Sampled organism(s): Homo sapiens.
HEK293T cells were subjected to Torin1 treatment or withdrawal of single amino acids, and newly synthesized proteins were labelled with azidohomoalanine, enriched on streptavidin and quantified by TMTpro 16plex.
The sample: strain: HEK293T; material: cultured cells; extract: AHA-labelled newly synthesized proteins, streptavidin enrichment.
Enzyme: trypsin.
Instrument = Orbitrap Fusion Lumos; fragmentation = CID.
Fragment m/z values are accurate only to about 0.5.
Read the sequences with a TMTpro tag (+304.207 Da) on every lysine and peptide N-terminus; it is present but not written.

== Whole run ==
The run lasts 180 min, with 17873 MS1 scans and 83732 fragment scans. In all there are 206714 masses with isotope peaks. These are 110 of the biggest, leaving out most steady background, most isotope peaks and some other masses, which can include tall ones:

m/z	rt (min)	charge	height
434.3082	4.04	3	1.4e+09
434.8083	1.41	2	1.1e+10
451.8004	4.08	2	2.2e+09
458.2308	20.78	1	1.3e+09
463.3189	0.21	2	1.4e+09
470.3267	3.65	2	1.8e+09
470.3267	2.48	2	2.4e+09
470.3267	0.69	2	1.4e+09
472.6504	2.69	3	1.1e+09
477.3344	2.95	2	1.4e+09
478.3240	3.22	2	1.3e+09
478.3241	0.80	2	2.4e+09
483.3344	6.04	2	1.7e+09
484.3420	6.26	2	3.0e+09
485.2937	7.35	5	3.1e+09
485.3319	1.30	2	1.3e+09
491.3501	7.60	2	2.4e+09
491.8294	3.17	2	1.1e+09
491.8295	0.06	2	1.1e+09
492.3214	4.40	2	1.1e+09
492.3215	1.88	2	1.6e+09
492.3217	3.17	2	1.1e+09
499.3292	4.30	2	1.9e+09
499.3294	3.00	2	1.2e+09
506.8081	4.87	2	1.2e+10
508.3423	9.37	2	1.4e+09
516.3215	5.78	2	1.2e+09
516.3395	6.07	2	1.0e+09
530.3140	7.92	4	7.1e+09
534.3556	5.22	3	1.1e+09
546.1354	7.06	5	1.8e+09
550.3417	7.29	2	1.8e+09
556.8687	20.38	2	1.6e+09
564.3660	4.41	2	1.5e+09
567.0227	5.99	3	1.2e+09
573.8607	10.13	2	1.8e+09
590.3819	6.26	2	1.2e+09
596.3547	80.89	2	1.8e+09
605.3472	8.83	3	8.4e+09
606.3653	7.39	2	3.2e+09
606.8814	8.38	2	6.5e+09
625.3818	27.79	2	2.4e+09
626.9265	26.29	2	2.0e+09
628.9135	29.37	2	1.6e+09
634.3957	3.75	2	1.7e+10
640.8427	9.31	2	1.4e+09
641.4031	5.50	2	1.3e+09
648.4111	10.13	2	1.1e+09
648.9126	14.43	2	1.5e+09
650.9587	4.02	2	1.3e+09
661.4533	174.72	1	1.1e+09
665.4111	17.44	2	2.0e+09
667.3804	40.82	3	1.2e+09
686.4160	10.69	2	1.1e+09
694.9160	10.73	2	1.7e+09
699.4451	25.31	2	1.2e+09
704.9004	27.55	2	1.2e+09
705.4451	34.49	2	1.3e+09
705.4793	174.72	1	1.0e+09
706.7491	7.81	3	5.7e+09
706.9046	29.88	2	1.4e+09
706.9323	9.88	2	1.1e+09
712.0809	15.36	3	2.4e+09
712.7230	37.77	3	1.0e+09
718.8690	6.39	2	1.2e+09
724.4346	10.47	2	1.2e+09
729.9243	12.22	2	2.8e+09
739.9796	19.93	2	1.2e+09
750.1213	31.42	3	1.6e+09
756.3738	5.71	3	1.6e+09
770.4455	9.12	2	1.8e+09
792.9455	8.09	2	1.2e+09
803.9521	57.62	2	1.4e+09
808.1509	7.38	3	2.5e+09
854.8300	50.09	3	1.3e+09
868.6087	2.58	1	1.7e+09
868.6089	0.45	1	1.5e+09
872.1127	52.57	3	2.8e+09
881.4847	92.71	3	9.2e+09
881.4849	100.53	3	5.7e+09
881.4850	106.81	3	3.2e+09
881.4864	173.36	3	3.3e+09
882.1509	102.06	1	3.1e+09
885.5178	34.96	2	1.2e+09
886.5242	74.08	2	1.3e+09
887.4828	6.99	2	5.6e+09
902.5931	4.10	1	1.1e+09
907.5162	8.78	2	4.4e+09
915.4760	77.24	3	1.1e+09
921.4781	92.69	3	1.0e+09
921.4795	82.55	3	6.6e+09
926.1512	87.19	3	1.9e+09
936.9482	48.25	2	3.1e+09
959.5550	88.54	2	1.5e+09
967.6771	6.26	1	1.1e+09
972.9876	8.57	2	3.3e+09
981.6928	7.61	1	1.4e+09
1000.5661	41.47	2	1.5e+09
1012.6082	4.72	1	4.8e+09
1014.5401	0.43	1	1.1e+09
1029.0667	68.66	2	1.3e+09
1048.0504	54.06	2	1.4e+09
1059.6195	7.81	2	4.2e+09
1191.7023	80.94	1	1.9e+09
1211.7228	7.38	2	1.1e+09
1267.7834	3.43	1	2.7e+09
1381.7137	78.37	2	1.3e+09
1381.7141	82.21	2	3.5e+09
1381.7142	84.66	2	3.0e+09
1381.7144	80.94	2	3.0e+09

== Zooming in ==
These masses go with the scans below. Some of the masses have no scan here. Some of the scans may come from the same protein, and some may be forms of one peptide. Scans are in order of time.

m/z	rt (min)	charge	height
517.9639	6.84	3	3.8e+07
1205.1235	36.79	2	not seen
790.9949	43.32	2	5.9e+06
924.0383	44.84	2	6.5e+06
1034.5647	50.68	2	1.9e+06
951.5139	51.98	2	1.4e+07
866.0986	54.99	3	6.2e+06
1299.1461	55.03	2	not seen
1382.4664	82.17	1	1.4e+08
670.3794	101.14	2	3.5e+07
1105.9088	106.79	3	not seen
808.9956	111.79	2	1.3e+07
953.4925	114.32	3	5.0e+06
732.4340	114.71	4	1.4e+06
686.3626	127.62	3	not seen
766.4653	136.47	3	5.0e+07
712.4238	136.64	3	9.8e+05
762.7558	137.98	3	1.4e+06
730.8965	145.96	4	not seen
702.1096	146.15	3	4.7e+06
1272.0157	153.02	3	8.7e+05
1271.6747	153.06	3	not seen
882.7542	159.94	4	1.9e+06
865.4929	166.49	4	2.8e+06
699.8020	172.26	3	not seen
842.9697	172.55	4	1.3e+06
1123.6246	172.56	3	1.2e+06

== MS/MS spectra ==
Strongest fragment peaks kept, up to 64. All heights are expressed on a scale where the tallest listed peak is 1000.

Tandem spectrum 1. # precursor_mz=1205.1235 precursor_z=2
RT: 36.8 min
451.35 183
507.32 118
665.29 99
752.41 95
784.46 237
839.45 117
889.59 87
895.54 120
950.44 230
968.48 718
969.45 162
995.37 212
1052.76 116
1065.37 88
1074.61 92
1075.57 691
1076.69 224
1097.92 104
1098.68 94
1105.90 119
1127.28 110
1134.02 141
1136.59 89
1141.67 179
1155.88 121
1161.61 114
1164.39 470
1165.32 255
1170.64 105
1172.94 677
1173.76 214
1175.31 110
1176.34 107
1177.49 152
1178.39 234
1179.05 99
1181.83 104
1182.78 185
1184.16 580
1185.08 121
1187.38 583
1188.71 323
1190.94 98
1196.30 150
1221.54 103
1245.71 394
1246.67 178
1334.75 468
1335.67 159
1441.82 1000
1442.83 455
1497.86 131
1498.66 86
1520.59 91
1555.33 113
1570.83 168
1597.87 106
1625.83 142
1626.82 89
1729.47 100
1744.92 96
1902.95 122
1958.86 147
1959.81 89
Fragment ions:
| m/z | ion |
|---|---|
| 451.35 | y1 +K |
| 784.46 | y4 +GFE |
| 1075.57 | y6 +YQ |
| 1188.71 | y7 +I |
| 1245.71 | y8 +G |
| 1441.82 | y10 +PV |
| 1570.83 | y11 +E |
| 1744.92 | y13 +SS |
| 1902.95 | y15 +SA |
| 507.32 | b2 +SD |
| 665.29 | b4 +SA |
| 752.41 | b5 +S |
| 839.45 | b6 +S |
| 968.48 | b7 +E |
| 1164.39 | b9 +PV |
| 1221.54 | b10 +G |
| 1334.75 | b11 +I |
| 1497.86 | b12 +Y |
| 1625.83 | b13 +Q |
| 1958.86 | b16 +GFE |
| 895.54 | y5-NH3 |
| 1170.64 | y7-H2O |
| 950.44 | b7-H2O |
| 1136.59 | a9 |
| 1597.87 | a13 |
| 1196.30 | precursor-H2O++ |
| 969.45 | b7 13C |
| 1076.69 | y6 13C |
| 1165.32 | b9 13C |
| 1246.67 | y8 13C |
| 1335.67 | b11 13C |
| 1442.83 | y10 13C |
| 1498.66 | b12 13C |
| 1626.82 | b13 13C |
| 1959.81 | b16 13C |
Likeliest peptide: SDSASSEPVGIYQGFEK
Certainty: 0.99
Other contenders: none found
Protein: Protein kinase C delta type (PRKCD, Q05655)

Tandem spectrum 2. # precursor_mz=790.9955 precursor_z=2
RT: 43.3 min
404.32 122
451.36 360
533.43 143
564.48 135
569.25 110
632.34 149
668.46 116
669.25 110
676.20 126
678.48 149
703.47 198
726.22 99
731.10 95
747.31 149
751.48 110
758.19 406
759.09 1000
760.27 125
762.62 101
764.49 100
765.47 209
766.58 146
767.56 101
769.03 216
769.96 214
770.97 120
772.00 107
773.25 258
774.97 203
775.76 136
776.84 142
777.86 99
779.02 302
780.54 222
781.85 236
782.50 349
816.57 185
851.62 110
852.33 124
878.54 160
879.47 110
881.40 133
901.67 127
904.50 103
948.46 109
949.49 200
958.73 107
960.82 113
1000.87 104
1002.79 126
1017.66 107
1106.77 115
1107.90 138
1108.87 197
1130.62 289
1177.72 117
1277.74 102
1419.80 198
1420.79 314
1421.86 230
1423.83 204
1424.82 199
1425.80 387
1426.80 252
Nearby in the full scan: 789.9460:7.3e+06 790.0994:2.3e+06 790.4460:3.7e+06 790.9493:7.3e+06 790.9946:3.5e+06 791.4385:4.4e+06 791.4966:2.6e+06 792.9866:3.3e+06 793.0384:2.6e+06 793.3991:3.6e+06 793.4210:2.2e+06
Fragment ions:
| m/z | ion |
|---|---|
| 451.36 | y1 +K |
| 564.48 | y2 +I |
| 678.48 | y3 +N |
| 765.47 | y4 +S |
| 878.54 | y5 +L |
| 949.49 | y6 +A |
| 1177.72 | y8 +EV |
| 404.32 | b1 +V |
| 533.43 | b2 +E |
| 632.34 | b3 +V |
| 703.47 | b4 +A |
| 816.57 | b5 +L |
| 1017.66 | b7 +SN |
| 1130.62 | b8 +I |
| 781.85 | precursor-H2O++ |
| 879.47 | y5 13C |
Likeliest peptide: VEVALSNIK
Certainty: 0.99
Other contenders: none found
Protein: Inhibitor of nuclear factor kappa-B kinase subunit alpha (CHUK, O15111)

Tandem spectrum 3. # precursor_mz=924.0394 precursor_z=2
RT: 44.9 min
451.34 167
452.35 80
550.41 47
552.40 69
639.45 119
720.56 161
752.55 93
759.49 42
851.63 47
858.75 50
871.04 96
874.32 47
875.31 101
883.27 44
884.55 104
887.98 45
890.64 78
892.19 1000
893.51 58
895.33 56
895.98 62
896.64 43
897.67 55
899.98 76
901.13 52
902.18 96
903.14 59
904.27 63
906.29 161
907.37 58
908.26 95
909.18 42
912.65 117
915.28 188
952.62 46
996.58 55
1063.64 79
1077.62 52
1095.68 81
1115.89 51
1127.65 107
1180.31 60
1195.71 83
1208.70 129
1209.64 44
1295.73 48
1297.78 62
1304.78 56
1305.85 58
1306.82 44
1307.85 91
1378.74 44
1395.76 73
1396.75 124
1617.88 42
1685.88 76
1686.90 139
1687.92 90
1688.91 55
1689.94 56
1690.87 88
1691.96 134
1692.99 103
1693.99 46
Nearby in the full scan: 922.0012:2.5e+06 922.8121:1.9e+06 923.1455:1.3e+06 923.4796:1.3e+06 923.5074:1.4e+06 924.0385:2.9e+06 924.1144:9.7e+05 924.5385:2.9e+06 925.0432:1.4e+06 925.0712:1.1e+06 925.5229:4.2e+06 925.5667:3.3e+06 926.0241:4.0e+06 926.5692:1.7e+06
Fragment ions:
| m/z | ion |
|---|---|
| 451.34 | y1 +K |
| 552.40 | y2 +T |
| 639.45 | y3 +S |
| 752.55 | y4 +L |
| 851.63 | y5 +V |
| 952.62 | y6 +T |
| 1195.71 | y8 +NE |
| 1395.76 | y10 +TV |
| 452.35 | b1 +F |
| 996.58 | b6 |
| 1095.68 | b7 +V |
| 1208.70 | b8 +L |
| 1295.73 | b9 +S |
| 1396.75 | b10 +T |
| 1063.64 | y7-H2O |
| 1077.62 | b7-H2O |
| 915.28 | precursor-H2O++ |
| 1209.64 | b8 13C |
Likeliest peptide: FTVNETVLSTK
Certainty: 0.99
Other contenders: none found
Protein: Nucleolar pre-ribosomal-associated protein 1 (URB1, O60287)

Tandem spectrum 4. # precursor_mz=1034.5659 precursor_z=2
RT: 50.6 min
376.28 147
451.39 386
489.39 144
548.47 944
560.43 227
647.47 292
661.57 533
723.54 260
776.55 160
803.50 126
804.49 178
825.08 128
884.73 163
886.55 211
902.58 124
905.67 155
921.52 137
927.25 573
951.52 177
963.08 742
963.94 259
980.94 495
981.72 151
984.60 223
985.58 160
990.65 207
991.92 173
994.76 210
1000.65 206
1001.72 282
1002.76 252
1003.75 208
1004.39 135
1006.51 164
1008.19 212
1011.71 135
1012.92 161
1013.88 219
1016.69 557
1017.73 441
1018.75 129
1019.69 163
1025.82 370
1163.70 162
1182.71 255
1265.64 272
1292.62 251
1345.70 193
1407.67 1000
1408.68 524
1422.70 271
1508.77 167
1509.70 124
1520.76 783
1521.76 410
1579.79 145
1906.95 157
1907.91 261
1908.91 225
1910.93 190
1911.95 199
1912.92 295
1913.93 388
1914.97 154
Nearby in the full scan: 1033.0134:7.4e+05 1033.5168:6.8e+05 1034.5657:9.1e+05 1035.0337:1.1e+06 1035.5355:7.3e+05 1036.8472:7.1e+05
Fragment ions:
| m/z | ion |
|---|---|
| 451.39 | y1 +K |
| 548.47 | y2 +P |
| 661.57 | y3 +L |
| 776.55 | y4 +D |
| 905.67 | y5 +E |
| 1182.71 | y7 +NY |
| 1345.70 | y8 +Y |
| 1508.77 | y9 +Y |
| 1579.79 | y10 +A |
| 376.28 | b1 +A |
| 489.39 | b2 +L |
| 560.43 | b3 +A |
| 723.54 | b4 +Y |
| 886.55 | b5 +Y |
| 1000.65 | b6 +N |
| 1163.70 | b7 +Y |
| 1292.62 | b8 +E |
| 1407.67 | b9 +D |
| 1520.76 | b10 +L |
| 1025.82 | precursor-H2O++ |
| 1408.68 | b9 13C |
| 1509.70 | y9 13C |
| 1521.76 | b10 13C |
Likeliest peptide: ALAYYNYEDLPK
Certainty: 0.99
Other contenders: none found
Protein: Acyl-coenzyme A thioesterase 1 (ACOT1, Q86TX2) (or a close relative)

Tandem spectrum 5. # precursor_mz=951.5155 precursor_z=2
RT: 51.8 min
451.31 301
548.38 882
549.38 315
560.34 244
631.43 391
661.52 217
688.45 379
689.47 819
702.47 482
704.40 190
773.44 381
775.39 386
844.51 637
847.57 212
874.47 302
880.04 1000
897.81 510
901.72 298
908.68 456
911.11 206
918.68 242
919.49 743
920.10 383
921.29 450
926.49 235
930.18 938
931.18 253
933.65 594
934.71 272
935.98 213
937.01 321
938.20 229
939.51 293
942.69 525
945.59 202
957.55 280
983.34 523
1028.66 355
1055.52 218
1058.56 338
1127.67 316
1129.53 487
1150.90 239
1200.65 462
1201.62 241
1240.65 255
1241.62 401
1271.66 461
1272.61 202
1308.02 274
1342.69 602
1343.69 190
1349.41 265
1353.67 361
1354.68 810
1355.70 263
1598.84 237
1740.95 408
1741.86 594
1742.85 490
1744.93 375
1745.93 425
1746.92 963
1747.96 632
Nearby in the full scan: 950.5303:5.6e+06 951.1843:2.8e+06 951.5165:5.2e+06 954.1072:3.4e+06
Fragment ions:
| m/z | ion |
|---|---|
| 704.40 | y6 |
| 775.39 | y7 +A |
| 874.47 | y8 +V |
| 945.59 | y9 +A |
| 1058.56 | y10 +I |
| 1129.53 | y11 +A |
| 1200.65 | y12 +A |
| 1271.66 | y13 +A |
| 1342.69 | y14 +A |
| 560.34 | b3 +PSA |
| 631.43 | b4 +A |
| 702.47 | b5 +A |
| 773.44 | b6 +A |
| 844.51 | b7 +A |
| 957.55 | b8 +I |
| 1028.66 | b9 +A |
| 1127.67 | b10 +V |
| 1598.84 | b15 |
| 939.51 | b8-H2O |
| 942.69 | precursor-H2O++ |
| 1201.62 | y12 13C |
| 1272.61 | y13 13C |
| 1343.69 | y14 13C |
Likeliest peptide: PSAAAAAIAVAAAEEER
Certainty: 0.99
Other contenders: none found
Protein: U3 small nucleolar RNA-associated protein 18 homolog (UTP18, Q9Y5J1)

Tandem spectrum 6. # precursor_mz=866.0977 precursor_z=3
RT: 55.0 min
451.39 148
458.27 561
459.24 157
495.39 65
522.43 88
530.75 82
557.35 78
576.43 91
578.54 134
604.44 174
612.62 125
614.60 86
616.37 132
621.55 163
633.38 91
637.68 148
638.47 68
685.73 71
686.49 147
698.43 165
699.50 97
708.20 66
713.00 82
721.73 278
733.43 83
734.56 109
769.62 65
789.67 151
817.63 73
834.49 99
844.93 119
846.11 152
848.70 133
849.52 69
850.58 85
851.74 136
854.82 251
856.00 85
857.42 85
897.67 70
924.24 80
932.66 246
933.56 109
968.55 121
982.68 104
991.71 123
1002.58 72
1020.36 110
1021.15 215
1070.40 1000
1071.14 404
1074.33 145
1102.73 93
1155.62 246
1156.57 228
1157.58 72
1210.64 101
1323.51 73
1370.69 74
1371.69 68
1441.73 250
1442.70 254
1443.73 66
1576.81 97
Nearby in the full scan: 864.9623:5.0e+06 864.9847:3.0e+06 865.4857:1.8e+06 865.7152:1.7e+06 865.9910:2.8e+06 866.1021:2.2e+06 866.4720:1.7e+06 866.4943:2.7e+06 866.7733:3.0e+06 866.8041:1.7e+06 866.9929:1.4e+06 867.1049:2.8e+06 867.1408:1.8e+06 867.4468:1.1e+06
Fragment ions:
| m/z | ion |
|---|---|
| 458.27 | y4 |
| 557.35 | y5 +V |
| 1155.62 | y11 |
| 578.54 | y11++ |
| 968.55 | b6 |
| 1370.69 | b10 |
| 1441.73 | b11 +A |
| 721.73 | b11++ |
| 1070.40 | b18++ |
| 459.24 | y4 13C |
| 1156.57 | y11 13C |
| 1371.69 | b10 13C |
| 1442.70 | b11 13C |
Likeliest peptide: SAYQTIDSAEAPADPFAVPEGR
Certainty: 0.90
Other contenders: none found
Protein: Type-1 angiotensin II receptor-associated protein (AGTRAP, Q6RW13)

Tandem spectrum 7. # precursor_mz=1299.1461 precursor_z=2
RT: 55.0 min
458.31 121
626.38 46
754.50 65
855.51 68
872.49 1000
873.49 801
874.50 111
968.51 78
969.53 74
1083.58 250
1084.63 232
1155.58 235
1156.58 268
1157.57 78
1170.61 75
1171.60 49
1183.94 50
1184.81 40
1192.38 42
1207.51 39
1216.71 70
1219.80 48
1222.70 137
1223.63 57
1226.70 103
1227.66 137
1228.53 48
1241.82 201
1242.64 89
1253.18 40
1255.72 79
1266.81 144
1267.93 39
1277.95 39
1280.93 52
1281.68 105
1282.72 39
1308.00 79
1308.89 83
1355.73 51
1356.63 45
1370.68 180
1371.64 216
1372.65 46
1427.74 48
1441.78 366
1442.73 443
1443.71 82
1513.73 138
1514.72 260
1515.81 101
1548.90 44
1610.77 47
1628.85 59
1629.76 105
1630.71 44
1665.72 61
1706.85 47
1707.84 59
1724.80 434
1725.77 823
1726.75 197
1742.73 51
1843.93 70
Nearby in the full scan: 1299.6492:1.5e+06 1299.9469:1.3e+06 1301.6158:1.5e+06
Fragment ions:
| m/z | ion |
|---|---|
| 458.31 | y4 |
| 872.49 | y8 |
| 1155.58 | y11 +PAD |
| 1226.70 | y12 +A |
| 1355.73 | y13 +E |
| 1513.73 | y15 +SA |
| 1628.85 | y16 +D |
| 626.38 | b3 +SAY |
| 754.50 | b4 +Q |
| 855.51 | b5 +T |
| 968.51 | b6 +I |
| 1083.58 | b7 +D |
| 1170.61 | b8 +S |
| 1241.82 | b9 +A |
| 1370.68 | b10 +E |
| 1441.78 | b11 +A |
| 1724.80 | b14 +PAD |
| 1610.77 | y16-H2O |
| 1706.85 | b14-H2O |
| 1707.84 | b14-NH3 |
| 1171.60 | b8 13C |
| 1242.64 | b9 13C |
| 1356.63 | y13 13C |
Likeliest peptide: SAYQTIDSAEAPADPFAVPEGR as its M+1 isotope
Certainty: 0.99
Other contenders: none found
Protein: Type-1 angiotensin II receptor-associated protein (AGTRAP, Q6RW13)

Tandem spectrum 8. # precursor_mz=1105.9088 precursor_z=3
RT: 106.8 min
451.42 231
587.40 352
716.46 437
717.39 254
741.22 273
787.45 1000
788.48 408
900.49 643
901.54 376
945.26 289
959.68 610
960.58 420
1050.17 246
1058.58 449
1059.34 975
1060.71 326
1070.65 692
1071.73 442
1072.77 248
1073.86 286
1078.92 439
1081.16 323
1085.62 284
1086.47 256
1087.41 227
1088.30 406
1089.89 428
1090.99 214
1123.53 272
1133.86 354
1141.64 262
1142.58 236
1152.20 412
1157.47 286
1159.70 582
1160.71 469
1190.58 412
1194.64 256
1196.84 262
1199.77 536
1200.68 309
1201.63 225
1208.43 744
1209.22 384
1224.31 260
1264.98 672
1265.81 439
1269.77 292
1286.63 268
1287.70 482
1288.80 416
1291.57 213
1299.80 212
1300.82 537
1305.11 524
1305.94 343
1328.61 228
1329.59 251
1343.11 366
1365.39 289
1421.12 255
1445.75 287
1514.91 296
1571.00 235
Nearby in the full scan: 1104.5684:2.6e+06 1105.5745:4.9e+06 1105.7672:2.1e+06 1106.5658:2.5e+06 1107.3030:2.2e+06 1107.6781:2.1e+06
Fragment ions:
| m/z | ion |
|---|---|
| 587.40 | y5 |
| 716.46 | y6 +E |
| 787.45 | y7 +A |
| 900.49 | y8 +L |
| 1070.65 | y10 +GL |
| 1199.77 | y11 +E |
| 1078.92 | y20++ |
| 959.68 | b6 |
| 1159.70 | b8 +SI |
| 1287.70 | b9 +Q |
| 1445.75 | b11 +SA |
| 1059.34 | b17++ |
| 1123.53 | b18++ +E |
| 1152.20 | b19++ +G |
| 1300.82 | b22++ +LLA |
| 1365.39 | b23++ +E |
| 1514.91 | b26++ +NNA |
| 1141.64 | b8-H2O |
| 1269.77 | b9-H2O |
| 1050.17 | b17-H2O++ |
| 717.39 | y6 13C |
| 788.48 | y7 13C |
| 901.54 | y8 13C |
| 960.58 | b6 13C |
| 1071.73 | y10 13C |
| 1142.58 | b8-H2O 13C |
| 1160.71 | b8 13C |
| 1200.68 | y11 13C |
| 1288.80 | b9 13C |
Likeliest peptide: ALQDQVSIQSADAQ[Deamidated]EQVEGLLAENNALR
Certainty: 0.30
Other contenders: ALQDQVSIQSADAQEQ[Deamidated]VEGLLAENNALR (0.20); ALQDQVSIQ[Deamidated]SADAQEQVEGLLAENNALR (0.10); ALQDQVSIQSADAQEQVEGLLAENNALR as its M+1 isotope (0.10); something else (0.30)
Protein: GRIP1-associated protein 1 (GRIPAP1, Q4V328), if the peptide is right

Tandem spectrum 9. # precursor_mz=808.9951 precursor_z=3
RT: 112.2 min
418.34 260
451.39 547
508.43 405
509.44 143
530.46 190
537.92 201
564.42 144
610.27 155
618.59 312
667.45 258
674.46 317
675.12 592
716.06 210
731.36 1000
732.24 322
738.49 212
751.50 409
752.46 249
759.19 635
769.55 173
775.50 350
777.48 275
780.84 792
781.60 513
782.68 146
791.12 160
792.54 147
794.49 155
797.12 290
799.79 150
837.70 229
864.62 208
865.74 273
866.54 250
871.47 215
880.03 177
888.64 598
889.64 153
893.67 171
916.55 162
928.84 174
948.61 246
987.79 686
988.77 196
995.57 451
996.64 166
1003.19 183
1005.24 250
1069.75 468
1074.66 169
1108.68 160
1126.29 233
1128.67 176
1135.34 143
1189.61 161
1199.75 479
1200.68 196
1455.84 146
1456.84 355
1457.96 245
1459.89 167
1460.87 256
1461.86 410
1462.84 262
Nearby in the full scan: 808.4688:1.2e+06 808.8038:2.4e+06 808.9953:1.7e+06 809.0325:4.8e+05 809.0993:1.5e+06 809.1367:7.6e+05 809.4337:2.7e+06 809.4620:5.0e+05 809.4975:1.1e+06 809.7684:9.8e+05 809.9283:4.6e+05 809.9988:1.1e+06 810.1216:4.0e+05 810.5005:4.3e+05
Fragment ions: none made
Likeliest peptide: unknown

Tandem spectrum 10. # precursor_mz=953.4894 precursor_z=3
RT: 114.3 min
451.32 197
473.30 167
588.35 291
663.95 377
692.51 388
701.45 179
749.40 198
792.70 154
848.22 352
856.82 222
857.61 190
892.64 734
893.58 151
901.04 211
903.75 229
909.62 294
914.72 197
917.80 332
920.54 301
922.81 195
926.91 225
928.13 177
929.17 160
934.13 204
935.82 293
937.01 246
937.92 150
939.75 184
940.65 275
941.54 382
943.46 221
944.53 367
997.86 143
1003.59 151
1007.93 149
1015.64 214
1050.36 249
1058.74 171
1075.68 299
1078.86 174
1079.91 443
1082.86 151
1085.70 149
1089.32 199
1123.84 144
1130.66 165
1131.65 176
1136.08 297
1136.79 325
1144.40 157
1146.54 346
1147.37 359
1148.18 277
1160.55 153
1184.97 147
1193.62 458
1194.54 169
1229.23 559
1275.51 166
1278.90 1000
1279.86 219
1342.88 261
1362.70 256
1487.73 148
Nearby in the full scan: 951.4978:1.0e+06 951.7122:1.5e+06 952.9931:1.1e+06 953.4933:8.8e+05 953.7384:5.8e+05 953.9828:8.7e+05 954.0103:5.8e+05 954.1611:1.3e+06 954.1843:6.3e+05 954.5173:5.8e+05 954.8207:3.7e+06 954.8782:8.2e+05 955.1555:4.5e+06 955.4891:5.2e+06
Fragment ions:
| m/z | ion |
|---|---|
| 473.30 | y4 |
| 588.35 | y5 +D |
| 701.45 | y6 +L |
| 944.53 | y8 +NE |
| 1075.68 | y9 +M |
| 1146.54 | y10 +A |
| 1275.51 | y11 +E |
| 1362.70 | y12 +S |
| 663.95 | b9++ |
| 692.51 | b10++ +G |
| 792.70 | b12++ +LS |
| 892.64 | b14++ +EA |
| 1079.91 | b17++ +MNE |
| 1136.08 | b18++ +L |
| 1193.62 | b19++ +D |
| 1229.23 | b20++ +A |
| 1278.90 | b21++ +V |
| 1342.88 | b22++ +Q |
| 848.22 | b13-H2O++ |
Likeliest peptide: HLLESTVNQGLSEAMNELDAVQR
Certainty: 0.99
Other contenders: none found
Protein: Kinetochore protein NDC80 homolog (NDC80, O14777)

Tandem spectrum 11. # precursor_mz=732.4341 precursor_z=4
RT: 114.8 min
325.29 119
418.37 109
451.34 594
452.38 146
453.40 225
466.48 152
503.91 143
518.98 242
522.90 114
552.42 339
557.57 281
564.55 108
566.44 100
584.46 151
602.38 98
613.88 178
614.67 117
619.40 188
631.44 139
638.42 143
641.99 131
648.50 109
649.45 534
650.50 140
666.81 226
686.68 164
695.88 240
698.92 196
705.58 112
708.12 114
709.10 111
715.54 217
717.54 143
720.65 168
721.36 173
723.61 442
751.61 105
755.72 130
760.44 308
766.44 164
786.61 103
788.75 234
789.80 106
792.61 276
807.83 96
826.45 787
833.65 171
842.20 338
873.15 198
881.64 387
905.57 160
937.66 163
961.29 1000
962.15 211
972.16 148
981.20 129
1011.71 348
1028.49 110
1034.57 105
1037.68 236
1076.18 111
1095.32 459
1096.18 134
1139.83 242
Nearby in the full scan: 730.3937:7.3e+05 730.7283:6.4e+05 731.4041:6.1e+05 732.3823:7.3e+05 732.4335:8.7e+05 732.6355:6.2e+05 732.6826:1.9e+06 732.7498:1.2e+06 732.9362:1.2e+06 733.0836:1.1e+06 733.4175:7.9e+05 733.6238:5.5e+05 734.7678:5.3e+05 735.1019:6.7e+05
Fragment ions:
| m/z | ion |
|---|---|
| 451.34 | y1 +K |
| 552.42 | y2 +T |
| 649.45 | y3 +P |
| 905.57 | y5 +QQ |
| 453.40 | y5++ |
| 842.20 | y12++ |
| 786.61 | b12++ |
| 961.29 | b15++ +HLV |
| 1011.71 | b16++ +T |
| 1139.83 | b18++ +QQ |
| 631.44 | y3-H2O |
| 452.38 | y1 13C |
| 650.50 | y3 13C |
Likeliest peptide: EVTLALLSLPETHLVTQQPTK
Certainty: 0.90
Other contenders: none found
Protein: Nucleolar pre-ribosomal-associated protein 1 (URB1, O60287)

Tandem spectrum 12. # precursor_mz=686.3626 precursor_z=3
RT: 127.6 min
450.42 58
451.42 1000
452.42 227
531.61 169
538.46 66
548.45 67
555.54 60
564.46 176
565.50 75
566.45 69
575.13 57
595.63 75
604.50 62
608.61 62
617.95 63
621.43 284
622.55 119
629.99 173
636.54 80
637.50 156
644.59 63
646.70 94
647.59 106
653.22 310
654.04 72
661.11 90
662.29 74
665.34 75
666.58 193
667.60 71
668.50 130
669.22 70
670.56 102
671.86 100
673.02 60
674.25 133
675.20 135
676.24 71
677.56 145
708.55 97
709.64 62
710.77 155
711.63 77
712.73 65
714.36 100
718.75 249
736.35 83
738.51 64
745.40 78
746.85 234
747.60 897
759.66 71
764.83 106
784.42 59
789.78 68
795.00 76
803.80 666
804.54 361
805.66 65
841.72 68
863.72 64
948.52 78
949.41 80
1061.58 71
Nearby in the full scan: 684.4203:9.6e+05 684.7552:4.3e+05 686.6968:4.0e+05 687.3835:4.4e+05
Fragment ions:
| m/z | ion |
|---|---|
| 451.42 | y1 +K |
| 564.46 | y2 +L |
| 621.43 | y3 +G |
| 671.86 | y9++ |
| 714.36 | b3 +DMY |
| 948.52 | b5 +SF |
| 1061.58 | b6 +L |
| 531.61 | b6++ |
| 653.22 | b8++ +QD |
| 718.75 | b9++ +M |
| 746.85 | b10++ +G |
| 803.80 | b11++ +L |
| 452.42 | y1 13C |
| 565.50 | y2 13C |
| 622.55 | y3 13C |
Likeliest peptide: DMYSFLQDMGLK as its M+1 isotope
Certainty: 0.50
Other contenders: DMYSFLEDMGLK (0.35)

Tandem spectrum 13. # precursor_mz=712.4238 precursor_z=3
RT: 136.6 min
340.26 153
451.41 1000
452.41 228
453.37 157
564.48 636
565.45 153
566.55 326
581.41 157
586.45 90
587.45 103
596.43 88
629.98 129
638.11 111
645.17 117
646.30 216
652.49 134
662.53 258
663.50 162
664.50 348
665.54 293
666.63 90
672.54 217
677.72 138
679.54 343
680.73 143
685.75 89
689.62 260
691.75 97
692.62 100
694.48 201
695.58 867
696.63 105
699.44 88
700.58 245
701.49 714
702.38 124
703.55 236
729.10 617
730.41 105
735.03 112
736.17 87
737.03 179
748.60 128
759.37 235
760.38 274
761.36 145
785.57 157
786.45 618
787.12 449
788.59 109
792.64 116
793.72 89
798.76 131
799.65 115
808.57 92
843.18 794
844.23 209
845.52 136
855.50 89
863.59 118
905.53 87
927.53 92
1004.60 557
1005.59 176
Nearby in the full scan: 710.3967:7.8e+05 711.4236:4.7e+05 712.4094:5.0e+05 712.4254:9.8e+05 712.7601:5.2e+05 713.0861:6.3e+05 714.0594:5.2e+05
Fragment ions: none made
Likeliest peptide: not identified

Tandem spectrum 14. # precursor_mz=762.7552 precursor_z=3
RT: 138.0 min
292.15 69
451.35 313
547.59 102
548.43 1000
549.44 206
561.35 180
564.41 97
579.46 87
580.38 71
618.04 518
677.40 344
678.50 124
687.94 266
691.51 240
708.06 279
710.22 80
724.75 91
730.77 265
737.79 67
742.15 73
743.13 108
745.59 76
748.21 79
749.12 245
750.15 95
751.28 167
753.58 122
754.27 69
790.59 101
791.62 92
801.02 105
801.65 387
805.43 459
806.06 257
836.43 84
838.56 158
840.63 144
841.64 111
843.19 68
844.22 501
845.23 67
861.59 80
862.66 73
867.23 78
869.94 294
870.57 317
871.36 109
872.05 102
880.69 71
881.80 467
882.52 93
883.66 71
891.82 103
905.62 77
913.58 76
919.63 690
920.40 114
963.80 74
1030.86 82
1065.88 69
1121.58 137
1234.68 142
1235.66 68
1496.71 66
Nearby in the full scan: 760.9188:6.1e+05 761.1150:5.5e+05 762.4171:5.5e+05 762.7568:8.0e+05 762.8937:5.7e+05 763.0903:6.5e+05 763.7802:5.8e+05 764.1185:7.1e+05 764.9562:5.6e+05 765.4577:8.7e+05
Fragment ions:
| m/z | ion |
|---|---|
| 451.35 | y1 +K |
| 548.43 | y2 +P |
| 677.40 | y3 +E |
| 790.59 | y4 +I |
| 905.62 | y5 +D |
| 861.59 | b5 |
| 1121.58 | b7 +ME |
| 561.35 | b7++ |
| 1234.68 | b8 +I |
| 618.04 | b8++ |
| 691.51 | b9++ +F |
| 1496.71 | b10 +D |
| 749.12 | b10++ |
| 805.43 | b11++ +I |
| 549.44 | y2 13C |
| 678.50 | y3 13C |
| 1235.66 | b8 13C |
Likeliest peptide: LLDNTMEIFDIEPK
Certainty: 0.99
Other contenders: none found
Protein: FERM, ARHGEF and pleckstrin domain-containing protein 2 (FARP2, O94887)

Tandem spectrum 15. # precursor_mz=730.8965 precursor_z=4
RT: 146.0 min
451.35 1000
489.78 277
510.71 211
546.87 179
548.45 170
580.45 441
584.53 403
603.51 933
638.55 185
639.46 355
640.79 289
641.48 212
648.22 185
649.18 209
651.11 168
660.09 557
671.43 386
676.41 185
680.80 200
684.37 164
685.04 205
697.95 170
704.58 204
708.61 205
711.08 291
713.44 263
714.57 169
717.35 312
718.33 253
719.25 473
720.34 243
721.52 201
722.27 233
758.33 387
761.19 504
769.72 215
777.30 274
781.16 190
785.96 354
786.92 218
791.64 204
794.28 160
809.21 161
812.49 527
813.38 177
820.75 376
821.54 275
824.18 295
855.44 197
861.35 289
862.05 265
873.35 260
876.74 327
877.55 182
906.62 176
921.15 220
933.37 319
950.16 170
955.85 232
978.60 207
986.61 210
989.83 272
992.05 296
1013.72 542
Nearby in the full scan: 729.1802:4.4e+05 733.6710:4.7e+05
Fragment ions:
| m/z | ion |
|---|---|
| 451.35 | y1 +K |
| 580.45 | y2 +E |
| 855.44 | y4 +QF |
| 820.75 | y13++ |
| 812.49 | b13++ |
| 876.74 | b15++ +GA |
| 933.37 | b16++ +I |
| 989.83 | b17++ +L |
| 777.30 | y12++ or b12++ |
Likeliest peptide: LTADDEAFLSANAGAILSQFEK as its M+1 isotope
Certainty: 0.80
Other contenders: LTADDEAFLSAN[Deamidated]AGAILSQFEK (0.05); something else (0.15)
Protein: Protein LZIC (LZIC, Q8WZA0)

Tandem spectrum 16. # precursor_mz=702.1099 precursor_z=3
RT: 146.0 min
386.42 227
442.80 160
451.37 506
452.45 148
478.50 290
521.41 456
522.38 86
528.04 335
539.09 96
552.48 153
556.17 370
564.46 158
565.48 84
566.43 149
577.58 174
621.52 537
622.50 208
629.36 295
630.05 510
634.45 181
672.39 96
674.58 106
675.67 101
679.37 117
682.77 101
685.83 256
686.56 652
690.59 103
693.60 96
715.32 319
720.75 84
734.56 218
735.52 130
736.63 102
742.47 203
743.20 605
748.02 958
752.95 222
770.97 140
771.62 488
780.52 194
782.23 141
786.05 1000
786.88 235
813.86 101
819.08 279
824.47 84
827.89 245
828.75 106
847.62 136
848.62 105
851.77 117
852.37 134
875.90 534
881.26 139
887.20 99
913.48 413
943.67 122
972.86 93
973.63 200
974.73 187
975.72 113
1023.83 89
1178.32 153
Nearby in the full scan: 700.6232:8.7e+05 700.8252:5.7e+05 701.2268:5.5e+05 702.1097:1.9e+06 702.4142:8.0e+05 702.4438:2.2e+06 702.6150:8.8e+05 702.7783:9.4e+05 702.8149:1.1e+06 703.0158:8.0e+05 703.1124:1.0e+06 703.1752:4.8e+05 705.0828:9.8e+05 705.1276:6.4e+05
Fragment ions:
| m/z | ion |
|---|---|
| 451.37 | y1 +K |
| 564.46 | y2 +L |
| 621.52 | y3 +G |
| 734.56 | y4 +L |
| 847.62 | y5 +L |
| 566.43 | y7++ +HF |
| 679.37 | y9++ +LL |
| 973.63 | b7 |
| 556.17 | b8++ +H |
| 742.47 | b11++ +FLL |
| 770.97 | b12++ +G |
| 827.89 | b13++ +L |
| 478.50 | b7-H2O++ |
| 629.36 | b9++ or b4-NH3 |
| 452.45 | y1 13C |
| 622.50 | y3 13C |
| 735.52 | y4 13C |
Likeliest peptide: GGNLTLLHFLLGLK
Certainty: 0.99
Other contenders: none found
Protein: Nucleolar pre-ribosomal-associated protein 1 (URB1, O60287)

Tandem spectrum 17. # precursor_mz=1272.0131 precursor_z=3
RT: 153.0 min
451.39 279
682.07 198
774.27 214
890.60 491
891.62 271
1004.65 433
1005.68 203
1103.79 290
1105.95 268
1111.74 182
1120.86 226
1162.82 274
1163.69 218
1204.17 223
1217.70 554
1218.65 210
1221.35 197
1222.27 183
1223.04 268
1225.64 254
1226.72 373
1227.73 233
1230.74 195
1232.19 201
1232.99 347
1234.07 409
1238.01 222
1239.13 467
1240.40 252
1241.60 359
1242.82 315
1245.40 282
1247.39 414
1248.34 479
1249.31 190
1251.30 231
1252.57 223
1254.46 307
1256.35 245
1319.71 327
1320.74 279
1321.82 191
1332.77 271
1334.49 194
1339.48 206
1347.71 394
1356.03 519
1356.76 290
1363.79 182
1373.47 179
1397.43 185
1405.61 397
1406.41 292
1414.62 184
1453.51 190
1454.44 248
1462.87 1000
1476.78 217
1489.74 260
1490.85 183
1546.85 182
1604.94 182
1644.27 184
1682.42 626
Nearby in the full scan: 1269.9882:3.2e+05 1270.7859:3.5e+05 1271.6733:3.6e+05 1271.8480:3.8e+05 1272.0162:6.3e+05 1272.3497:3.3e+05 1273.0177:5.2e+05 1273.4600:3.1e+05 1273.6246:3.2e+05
Fragment ions:
| m/z | ion |
|---|---|
| 451.39 | y1 +K |
| 890.60 | y5 |
| 1004.65 | y6 +N |
| 1103.79 | y7 +V |
| 1319.71 | y9 +TD |
| 1489.74 | y11 +GI |
| 1604.94 | y12 +N[Deamidated] |
| 1226.72 | y19++ |
| 1111.74 | b7 |
| 1225.64 | b8 +N |
| 682.07 | b9++ +H |
| 1546.85 | b11 +IA |
| 774.27 | b11++ |
| 1105.95 | b16++ |
| 1248.34 | b19++ +N[Deamidated]GI |
| 1356.03 | b21++ +TD |
| 1405.61 | b22++ +V |
| 1462.87 | b23++ +N |
| 891.62 | y5 13C |
| 1005.68 | y6 13C |
| 1320.74 | y9 13C |
| 1490.85 | y11 13C |
Likeliest peptide: FFTGQLLNHIASLYNWN[Deamidated]GITDVNPENVK
Certainty: 0.60
Other contenders: FFTGQLLN[Deamidated]HIASLYNWNGITDVNPENVK (0.20); something else (0.20)
Protein: Nucleolar pre-ribosomal-associated protein 1 (URB1, O60287), if the peptide is right

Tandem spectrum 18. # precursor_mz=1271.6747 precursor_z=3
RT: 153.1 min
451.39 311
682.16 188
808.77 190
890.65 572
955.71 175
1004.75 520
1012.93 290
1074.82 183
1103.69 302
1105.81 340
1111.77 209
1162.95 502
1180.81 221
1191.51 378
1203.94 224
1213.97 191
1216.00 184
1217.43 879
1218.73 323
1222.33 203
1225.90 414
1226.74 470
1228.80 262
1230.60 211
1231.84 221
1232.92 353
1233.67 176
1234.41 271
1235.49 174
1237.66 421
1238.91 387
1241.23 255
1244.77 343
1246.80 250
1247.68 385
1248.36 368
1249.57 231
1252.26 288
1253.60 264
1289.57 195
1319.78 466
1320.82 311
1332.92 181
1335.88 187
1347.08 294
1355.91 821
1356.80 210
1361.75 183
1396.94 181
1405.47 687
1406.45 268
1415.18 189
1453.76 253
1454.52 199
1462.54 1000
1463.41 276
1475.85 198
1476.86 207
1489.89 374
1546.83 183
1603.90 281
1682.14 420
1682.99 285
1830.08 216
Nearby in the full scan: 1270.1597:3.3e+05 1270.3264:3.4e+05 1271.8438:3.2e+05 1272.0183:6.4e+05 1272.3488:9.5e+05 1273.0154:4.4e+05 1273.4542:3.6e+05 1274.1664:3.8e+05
Fragment ions:
| m/z | ion |
|---|---|
| 451.39 | y1 +K |
| 890.65 | y5 |
| 1004.75 | y6 +N |
| 1103.69 | y7 +V |
| 1218.73 | y8 +D |
| 1319.78 | y9 +T |
| 1489.89 | y11 +GI |
| 1603.90 | y12 +N |
| 1111.77 | b7 |
| 682.16 | b9++ +NH |
| 1475.85 | b10 +I |
| 1546.83 | b11 +A |
| 955.71 | b14++ +SLY |
| 1012.93 | b15++ +N |
| 1105.81 | b16++ +W |
| 1162.95 | b17++ +N |
| 1191.51 | b18++ +G |
| 1247.68 | b19++ +I |
| 1355.91 | b21++ +TD |
| 1405.47 | b22++ +V |
| 1462.54 | b23++ +N |
| 1682.14 | b27++ |
| 1238.91 | b19-H2O++ |
| 1225.90 | b8 or y19++ |
| 1320.82 | y9 13C |
| 1476.86 | b10 13C |
Likeliest peptide: FFTGQLLNHIASLYNWNGITDVNPENVK
Certainty: 0.99
Other contenders: none found
Protein: Nucleolar pre-ribosomal-associated protein 1 (URB1, O60287)

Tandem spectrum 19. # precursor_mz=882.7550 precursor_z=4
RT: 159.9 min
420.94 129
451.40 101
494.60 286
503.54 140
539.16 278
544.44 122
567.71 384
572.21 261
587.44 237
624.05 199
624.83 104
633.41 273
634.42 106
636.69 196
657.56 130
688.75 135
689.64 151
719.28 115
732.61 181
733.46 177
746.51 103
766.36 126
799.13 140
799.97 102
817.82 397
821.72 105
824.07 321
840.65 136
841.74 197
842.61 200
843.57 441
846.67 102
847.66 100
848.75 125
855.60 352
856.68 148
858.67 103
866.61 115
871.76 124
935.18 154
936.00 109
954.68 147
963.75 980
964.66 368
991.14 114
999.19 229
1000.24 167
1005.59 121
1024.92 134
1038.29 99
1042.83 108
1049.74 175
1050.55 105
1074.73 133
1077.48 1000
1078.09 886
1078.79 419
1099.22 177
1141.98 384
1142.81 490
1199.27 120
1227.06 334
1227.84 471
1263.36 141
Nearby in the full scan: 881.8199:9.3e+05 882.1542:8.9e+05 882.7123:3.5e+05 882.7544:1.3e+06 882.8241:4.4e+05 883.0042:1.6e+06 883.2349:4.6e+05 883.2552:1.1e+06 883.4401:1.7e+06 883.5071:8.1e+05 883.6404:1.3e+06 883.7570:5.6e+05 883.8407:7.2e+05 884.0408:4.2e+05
Fragment ions:
| m/z | ion |
|---|---|
| 1142.81 | y7 |
| 1077.48 | y16++ |
| 1141.98 | y17++ +E |
| 1227.06 | y19++ +GL |
| 544.44 | b3 +APA |
| 657.56 | b4 +L |
| 858.67 | b7 +GGS |
| 1005.59 | b8 +F |
Likeliest peptide: APALGGSFAGLEPMGLLWALEPEKPLVR
Certainty: 0.90
Other contenders: none found
Protein: Acyl-coenzyme A thioesterase 1 (ACOT1, Q86TX2) (or a close relative)

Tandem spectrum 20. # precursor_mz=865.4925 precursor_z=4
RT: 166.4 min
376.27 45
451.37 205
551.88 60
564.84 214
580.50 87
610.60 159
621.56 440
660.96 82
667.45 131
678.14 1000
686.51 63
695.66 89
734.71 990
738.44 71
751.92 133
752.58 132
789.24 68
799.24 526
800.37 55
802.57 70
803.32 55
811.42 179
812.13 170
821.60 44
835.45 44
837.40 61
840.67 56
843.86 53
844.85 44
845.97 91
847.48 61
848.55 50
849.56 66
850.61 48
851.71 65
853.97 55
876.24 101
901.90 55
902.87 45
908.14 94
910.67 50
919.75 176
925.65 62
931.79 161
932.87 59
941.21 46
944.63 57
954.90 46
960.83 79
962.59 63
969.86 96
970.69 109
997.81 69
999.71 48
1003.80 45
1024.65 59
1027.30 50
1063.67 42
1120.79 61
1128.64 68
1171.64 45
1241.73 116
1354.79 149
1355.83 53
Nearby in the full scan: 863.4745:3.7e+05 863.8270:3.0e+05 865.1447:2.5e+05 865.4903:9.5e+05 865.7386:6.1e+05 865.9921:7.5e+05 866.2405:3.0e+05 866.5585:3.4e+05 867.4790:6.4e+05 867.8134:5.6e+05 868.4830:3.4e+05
Fragment ions:
| m/z | ion |
|---|---|
| 451.37 | y1 +K |
| 580.50 | y2 +E |
| 667.45 | y3 +S |
| 738.44 | y4 +A |
| 851.71 | y5 +I |
| 845.97 | y13++ |
| 919.75 | y14++ +F |
| 969.86 | y15++ +T |
| 376.27 | b1 +A |
| 962.59 | b6 |
| 1063.67 | b7 +T |
| 610.60 | b9++ +GV |
| 811.42 | b13++ |
| 944.63 | b6-H2O |
| 876.24 | b14-H2O++ |
Likeliest peptide: AIM[Oxidation]NLVTGVTSLTFNPTTEILAIASEK
Certainty: 0.90
Other contenders: none found
Protein: U3 small nucleolar RNA-associated protein 18 homolog (UTP18, Q9Y5J1)

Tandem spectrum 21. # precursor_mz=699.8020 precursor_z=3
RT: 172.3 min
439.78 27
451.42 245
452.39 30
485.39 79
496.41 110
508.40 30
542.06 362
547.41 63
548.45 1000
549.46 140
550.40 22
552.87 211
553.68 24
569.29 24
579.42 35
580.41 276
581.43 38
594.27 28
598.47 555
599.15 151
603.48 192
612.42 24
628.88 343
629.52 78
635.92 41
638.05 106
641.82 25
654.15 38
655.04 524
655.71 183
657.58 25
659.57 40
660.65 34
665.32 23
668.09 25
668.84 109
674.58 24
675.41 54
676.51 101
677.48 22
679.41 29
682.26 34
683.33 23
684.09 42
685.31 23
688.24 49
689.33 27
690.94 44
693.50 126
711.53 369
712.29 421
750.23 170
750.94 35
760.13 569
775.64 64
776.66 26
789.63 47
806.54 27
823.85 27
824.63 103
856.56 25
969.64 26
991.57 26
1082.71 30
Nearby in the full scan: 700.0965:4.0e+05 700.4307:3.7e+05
Fragment ions:
| m/z | ion |
|---|---|
| 451.42 | y1 +K |
| 548.45 | y2 +P |
| 676.51 | y3 +Q |
| 789.63 | y4 +L |
| 508.40 | y6++ +LL |
| 856.56 | b5 |
| 969.64 | b6 +L |
| 1082.71 | b7 +L |
| 542.06 | b7++ |
| 598.47 | b8++ +L |
| 655.04 | b9++ +L |
| 711.53 | b10++ +L |
| 452.39 | y1 13C |
| 549.46 | y2 13C |
| 677.48 | y3 13C |
Likeliest peptide: ILEPVLLLLLQPK
Certainty: 0.99
Other contenders: none found
Protein: Protein DOP1B (DOP1B, Q9Y3R5)

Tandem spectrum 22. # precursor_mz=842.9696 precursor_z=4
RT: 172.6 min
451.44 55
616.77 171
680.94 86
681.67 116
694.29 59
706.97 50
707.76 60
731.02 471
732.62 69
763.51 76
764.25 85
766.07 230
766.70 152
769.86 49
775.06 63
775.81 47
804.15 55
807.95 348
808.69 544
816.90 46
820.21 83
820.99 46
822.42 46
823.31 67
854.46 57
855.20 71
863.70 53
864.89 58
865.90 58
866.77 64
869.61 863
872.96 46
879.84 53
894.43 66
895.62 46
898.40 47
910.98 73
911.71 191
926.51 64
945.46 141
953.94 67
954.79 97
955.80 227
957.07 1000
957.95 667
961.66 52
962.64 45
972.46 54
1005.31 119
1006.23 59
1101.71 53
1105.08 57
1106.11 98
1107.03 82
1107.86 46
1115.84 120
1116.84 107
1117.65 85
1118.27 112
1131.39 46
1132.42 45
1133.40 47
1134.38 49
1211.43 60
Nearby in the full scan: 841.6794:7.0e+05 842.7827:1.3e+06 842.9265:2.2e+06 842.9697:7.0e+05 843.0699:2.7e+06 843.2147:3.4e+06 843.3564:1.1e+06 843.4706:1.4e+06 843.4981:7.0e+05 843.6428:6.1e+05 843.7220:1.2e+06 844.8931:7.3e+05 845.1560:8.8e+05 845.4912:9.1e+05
Fragment ions:
| m/z | ion |
|---|---|
| 451.44 | y1 +K |
| 680.94 | y9++ |
| 766.07 | y11++ +AV |
| 972.46 | b5 |
| 820.21 | b11++ |
| 955.80 | b14++ +SLA |
| 1005.31 | b15++ +V |
| 1118.27 | b17++ +EP |
Likeliest peptide: MFQNFPTELLLSLAVEPLTANFHK
Certainty: 0.90
Other contenders: none found
Protein: Gamma-glutamyl hydrolase (GGH, Q92820)

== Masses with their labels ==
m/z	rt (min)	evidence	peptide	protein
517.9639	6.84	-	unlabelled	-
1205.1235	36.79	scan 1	SDSASSEPVGIYQGFEK	PRKCD
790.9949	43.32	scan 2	VEVALSNIK	CHUK
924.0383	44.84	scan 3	FTVNETVLSTK	URB1
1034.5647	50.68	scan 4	ALAYYNYEDLPK	ACOT1 (or a close relative)
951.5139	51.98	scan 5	PSAAAAAIAVAAAEEER	UTP18
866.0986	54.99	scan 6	SAYQTIDSAEAPADPFAVPEGR	AGTRAP
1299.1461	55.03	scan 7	SAYQTIDSAEAPADPFAVPEGR as its M+1 isotope	AGTRAP
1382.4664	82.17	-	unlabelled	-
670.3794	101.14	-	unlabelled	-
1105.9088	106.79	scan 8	ALQDQVSIQSADAQ[Deamidated]EQVEGLLAENNALR (only a guess)	GRIPAP1, if the peptide is right
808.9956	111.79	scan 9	unlabelled	-
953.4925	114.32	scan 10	HLLESTVNQGLSEAMNELDAVQR	NDC80
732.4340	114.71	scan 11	EVTLALLSLPETHLVTQQPTK	URB1
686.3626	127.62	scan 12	DMYSFLQDMGLK as its M+1 isotope (uncertain)	-
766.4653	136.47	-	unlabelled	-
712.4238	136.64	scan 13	unlabelled	-
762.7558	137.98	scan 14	LLDNTMEIFDIEPK	FARP2
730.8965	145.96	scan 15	LTADDEAFLSANAGAILSQFEK as its M+1 isotope (uncertain)	LZIC
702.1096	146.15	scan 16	GGNLTLLHFLLGLK	URB1
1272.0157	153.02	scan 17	FFTGQLLNHIASLYNWN[Deamidated]GITDVNPENVK (uncertain)	URB1, if the peptide is right
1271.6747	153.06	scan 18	FFTGQLLNHIASLYNWNGITDVNPENVK	URB1
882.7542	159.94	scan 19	APALGGSFAGLEPMGLLWALEPEKPLVR	ACOT1 (or a close relative)
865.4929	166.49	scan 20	AIM[Oxidation]NLVTGVTSLTFNPTTEILAIASEK	UTP18
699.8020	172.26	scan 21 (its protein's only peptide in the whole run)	ILEPVLLLLLQPK	DOP1B (rests on one peptide)
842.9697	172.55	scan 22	MFQNFPTELLLSLAVEPLTANFHK	GGH
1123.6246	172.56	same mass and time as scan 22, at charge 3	MFQNFPTELLLSLAVEPLTANFHK	GGH

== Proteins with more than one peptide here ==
- Scans 3, 11, 16 and 18: 4 peptides of Nucleolar pre-ribosomal-associated protein 1 (URB1, O60287). These scans cover residues 265-292, 335-348, 1122-1142 and 1966-1976 of its 2271 residues. Scan 17 may belong here too.
- Scans 4 and 19: 2 peptides of Acyl-coenzyme A thioesterase 1 (ACOT1, Q86TX2). These scans cover residues 65-92 and 187-198 of its 421 residues. Each could also come from a close relative.
- Scans 5 and 20: 2 peptides of U3 small nucleolar RNA-associated protein 18 homolog (UTP18, Q9Y5J1). These scans cover residues 54-70 and 468-494 of its 556 residues.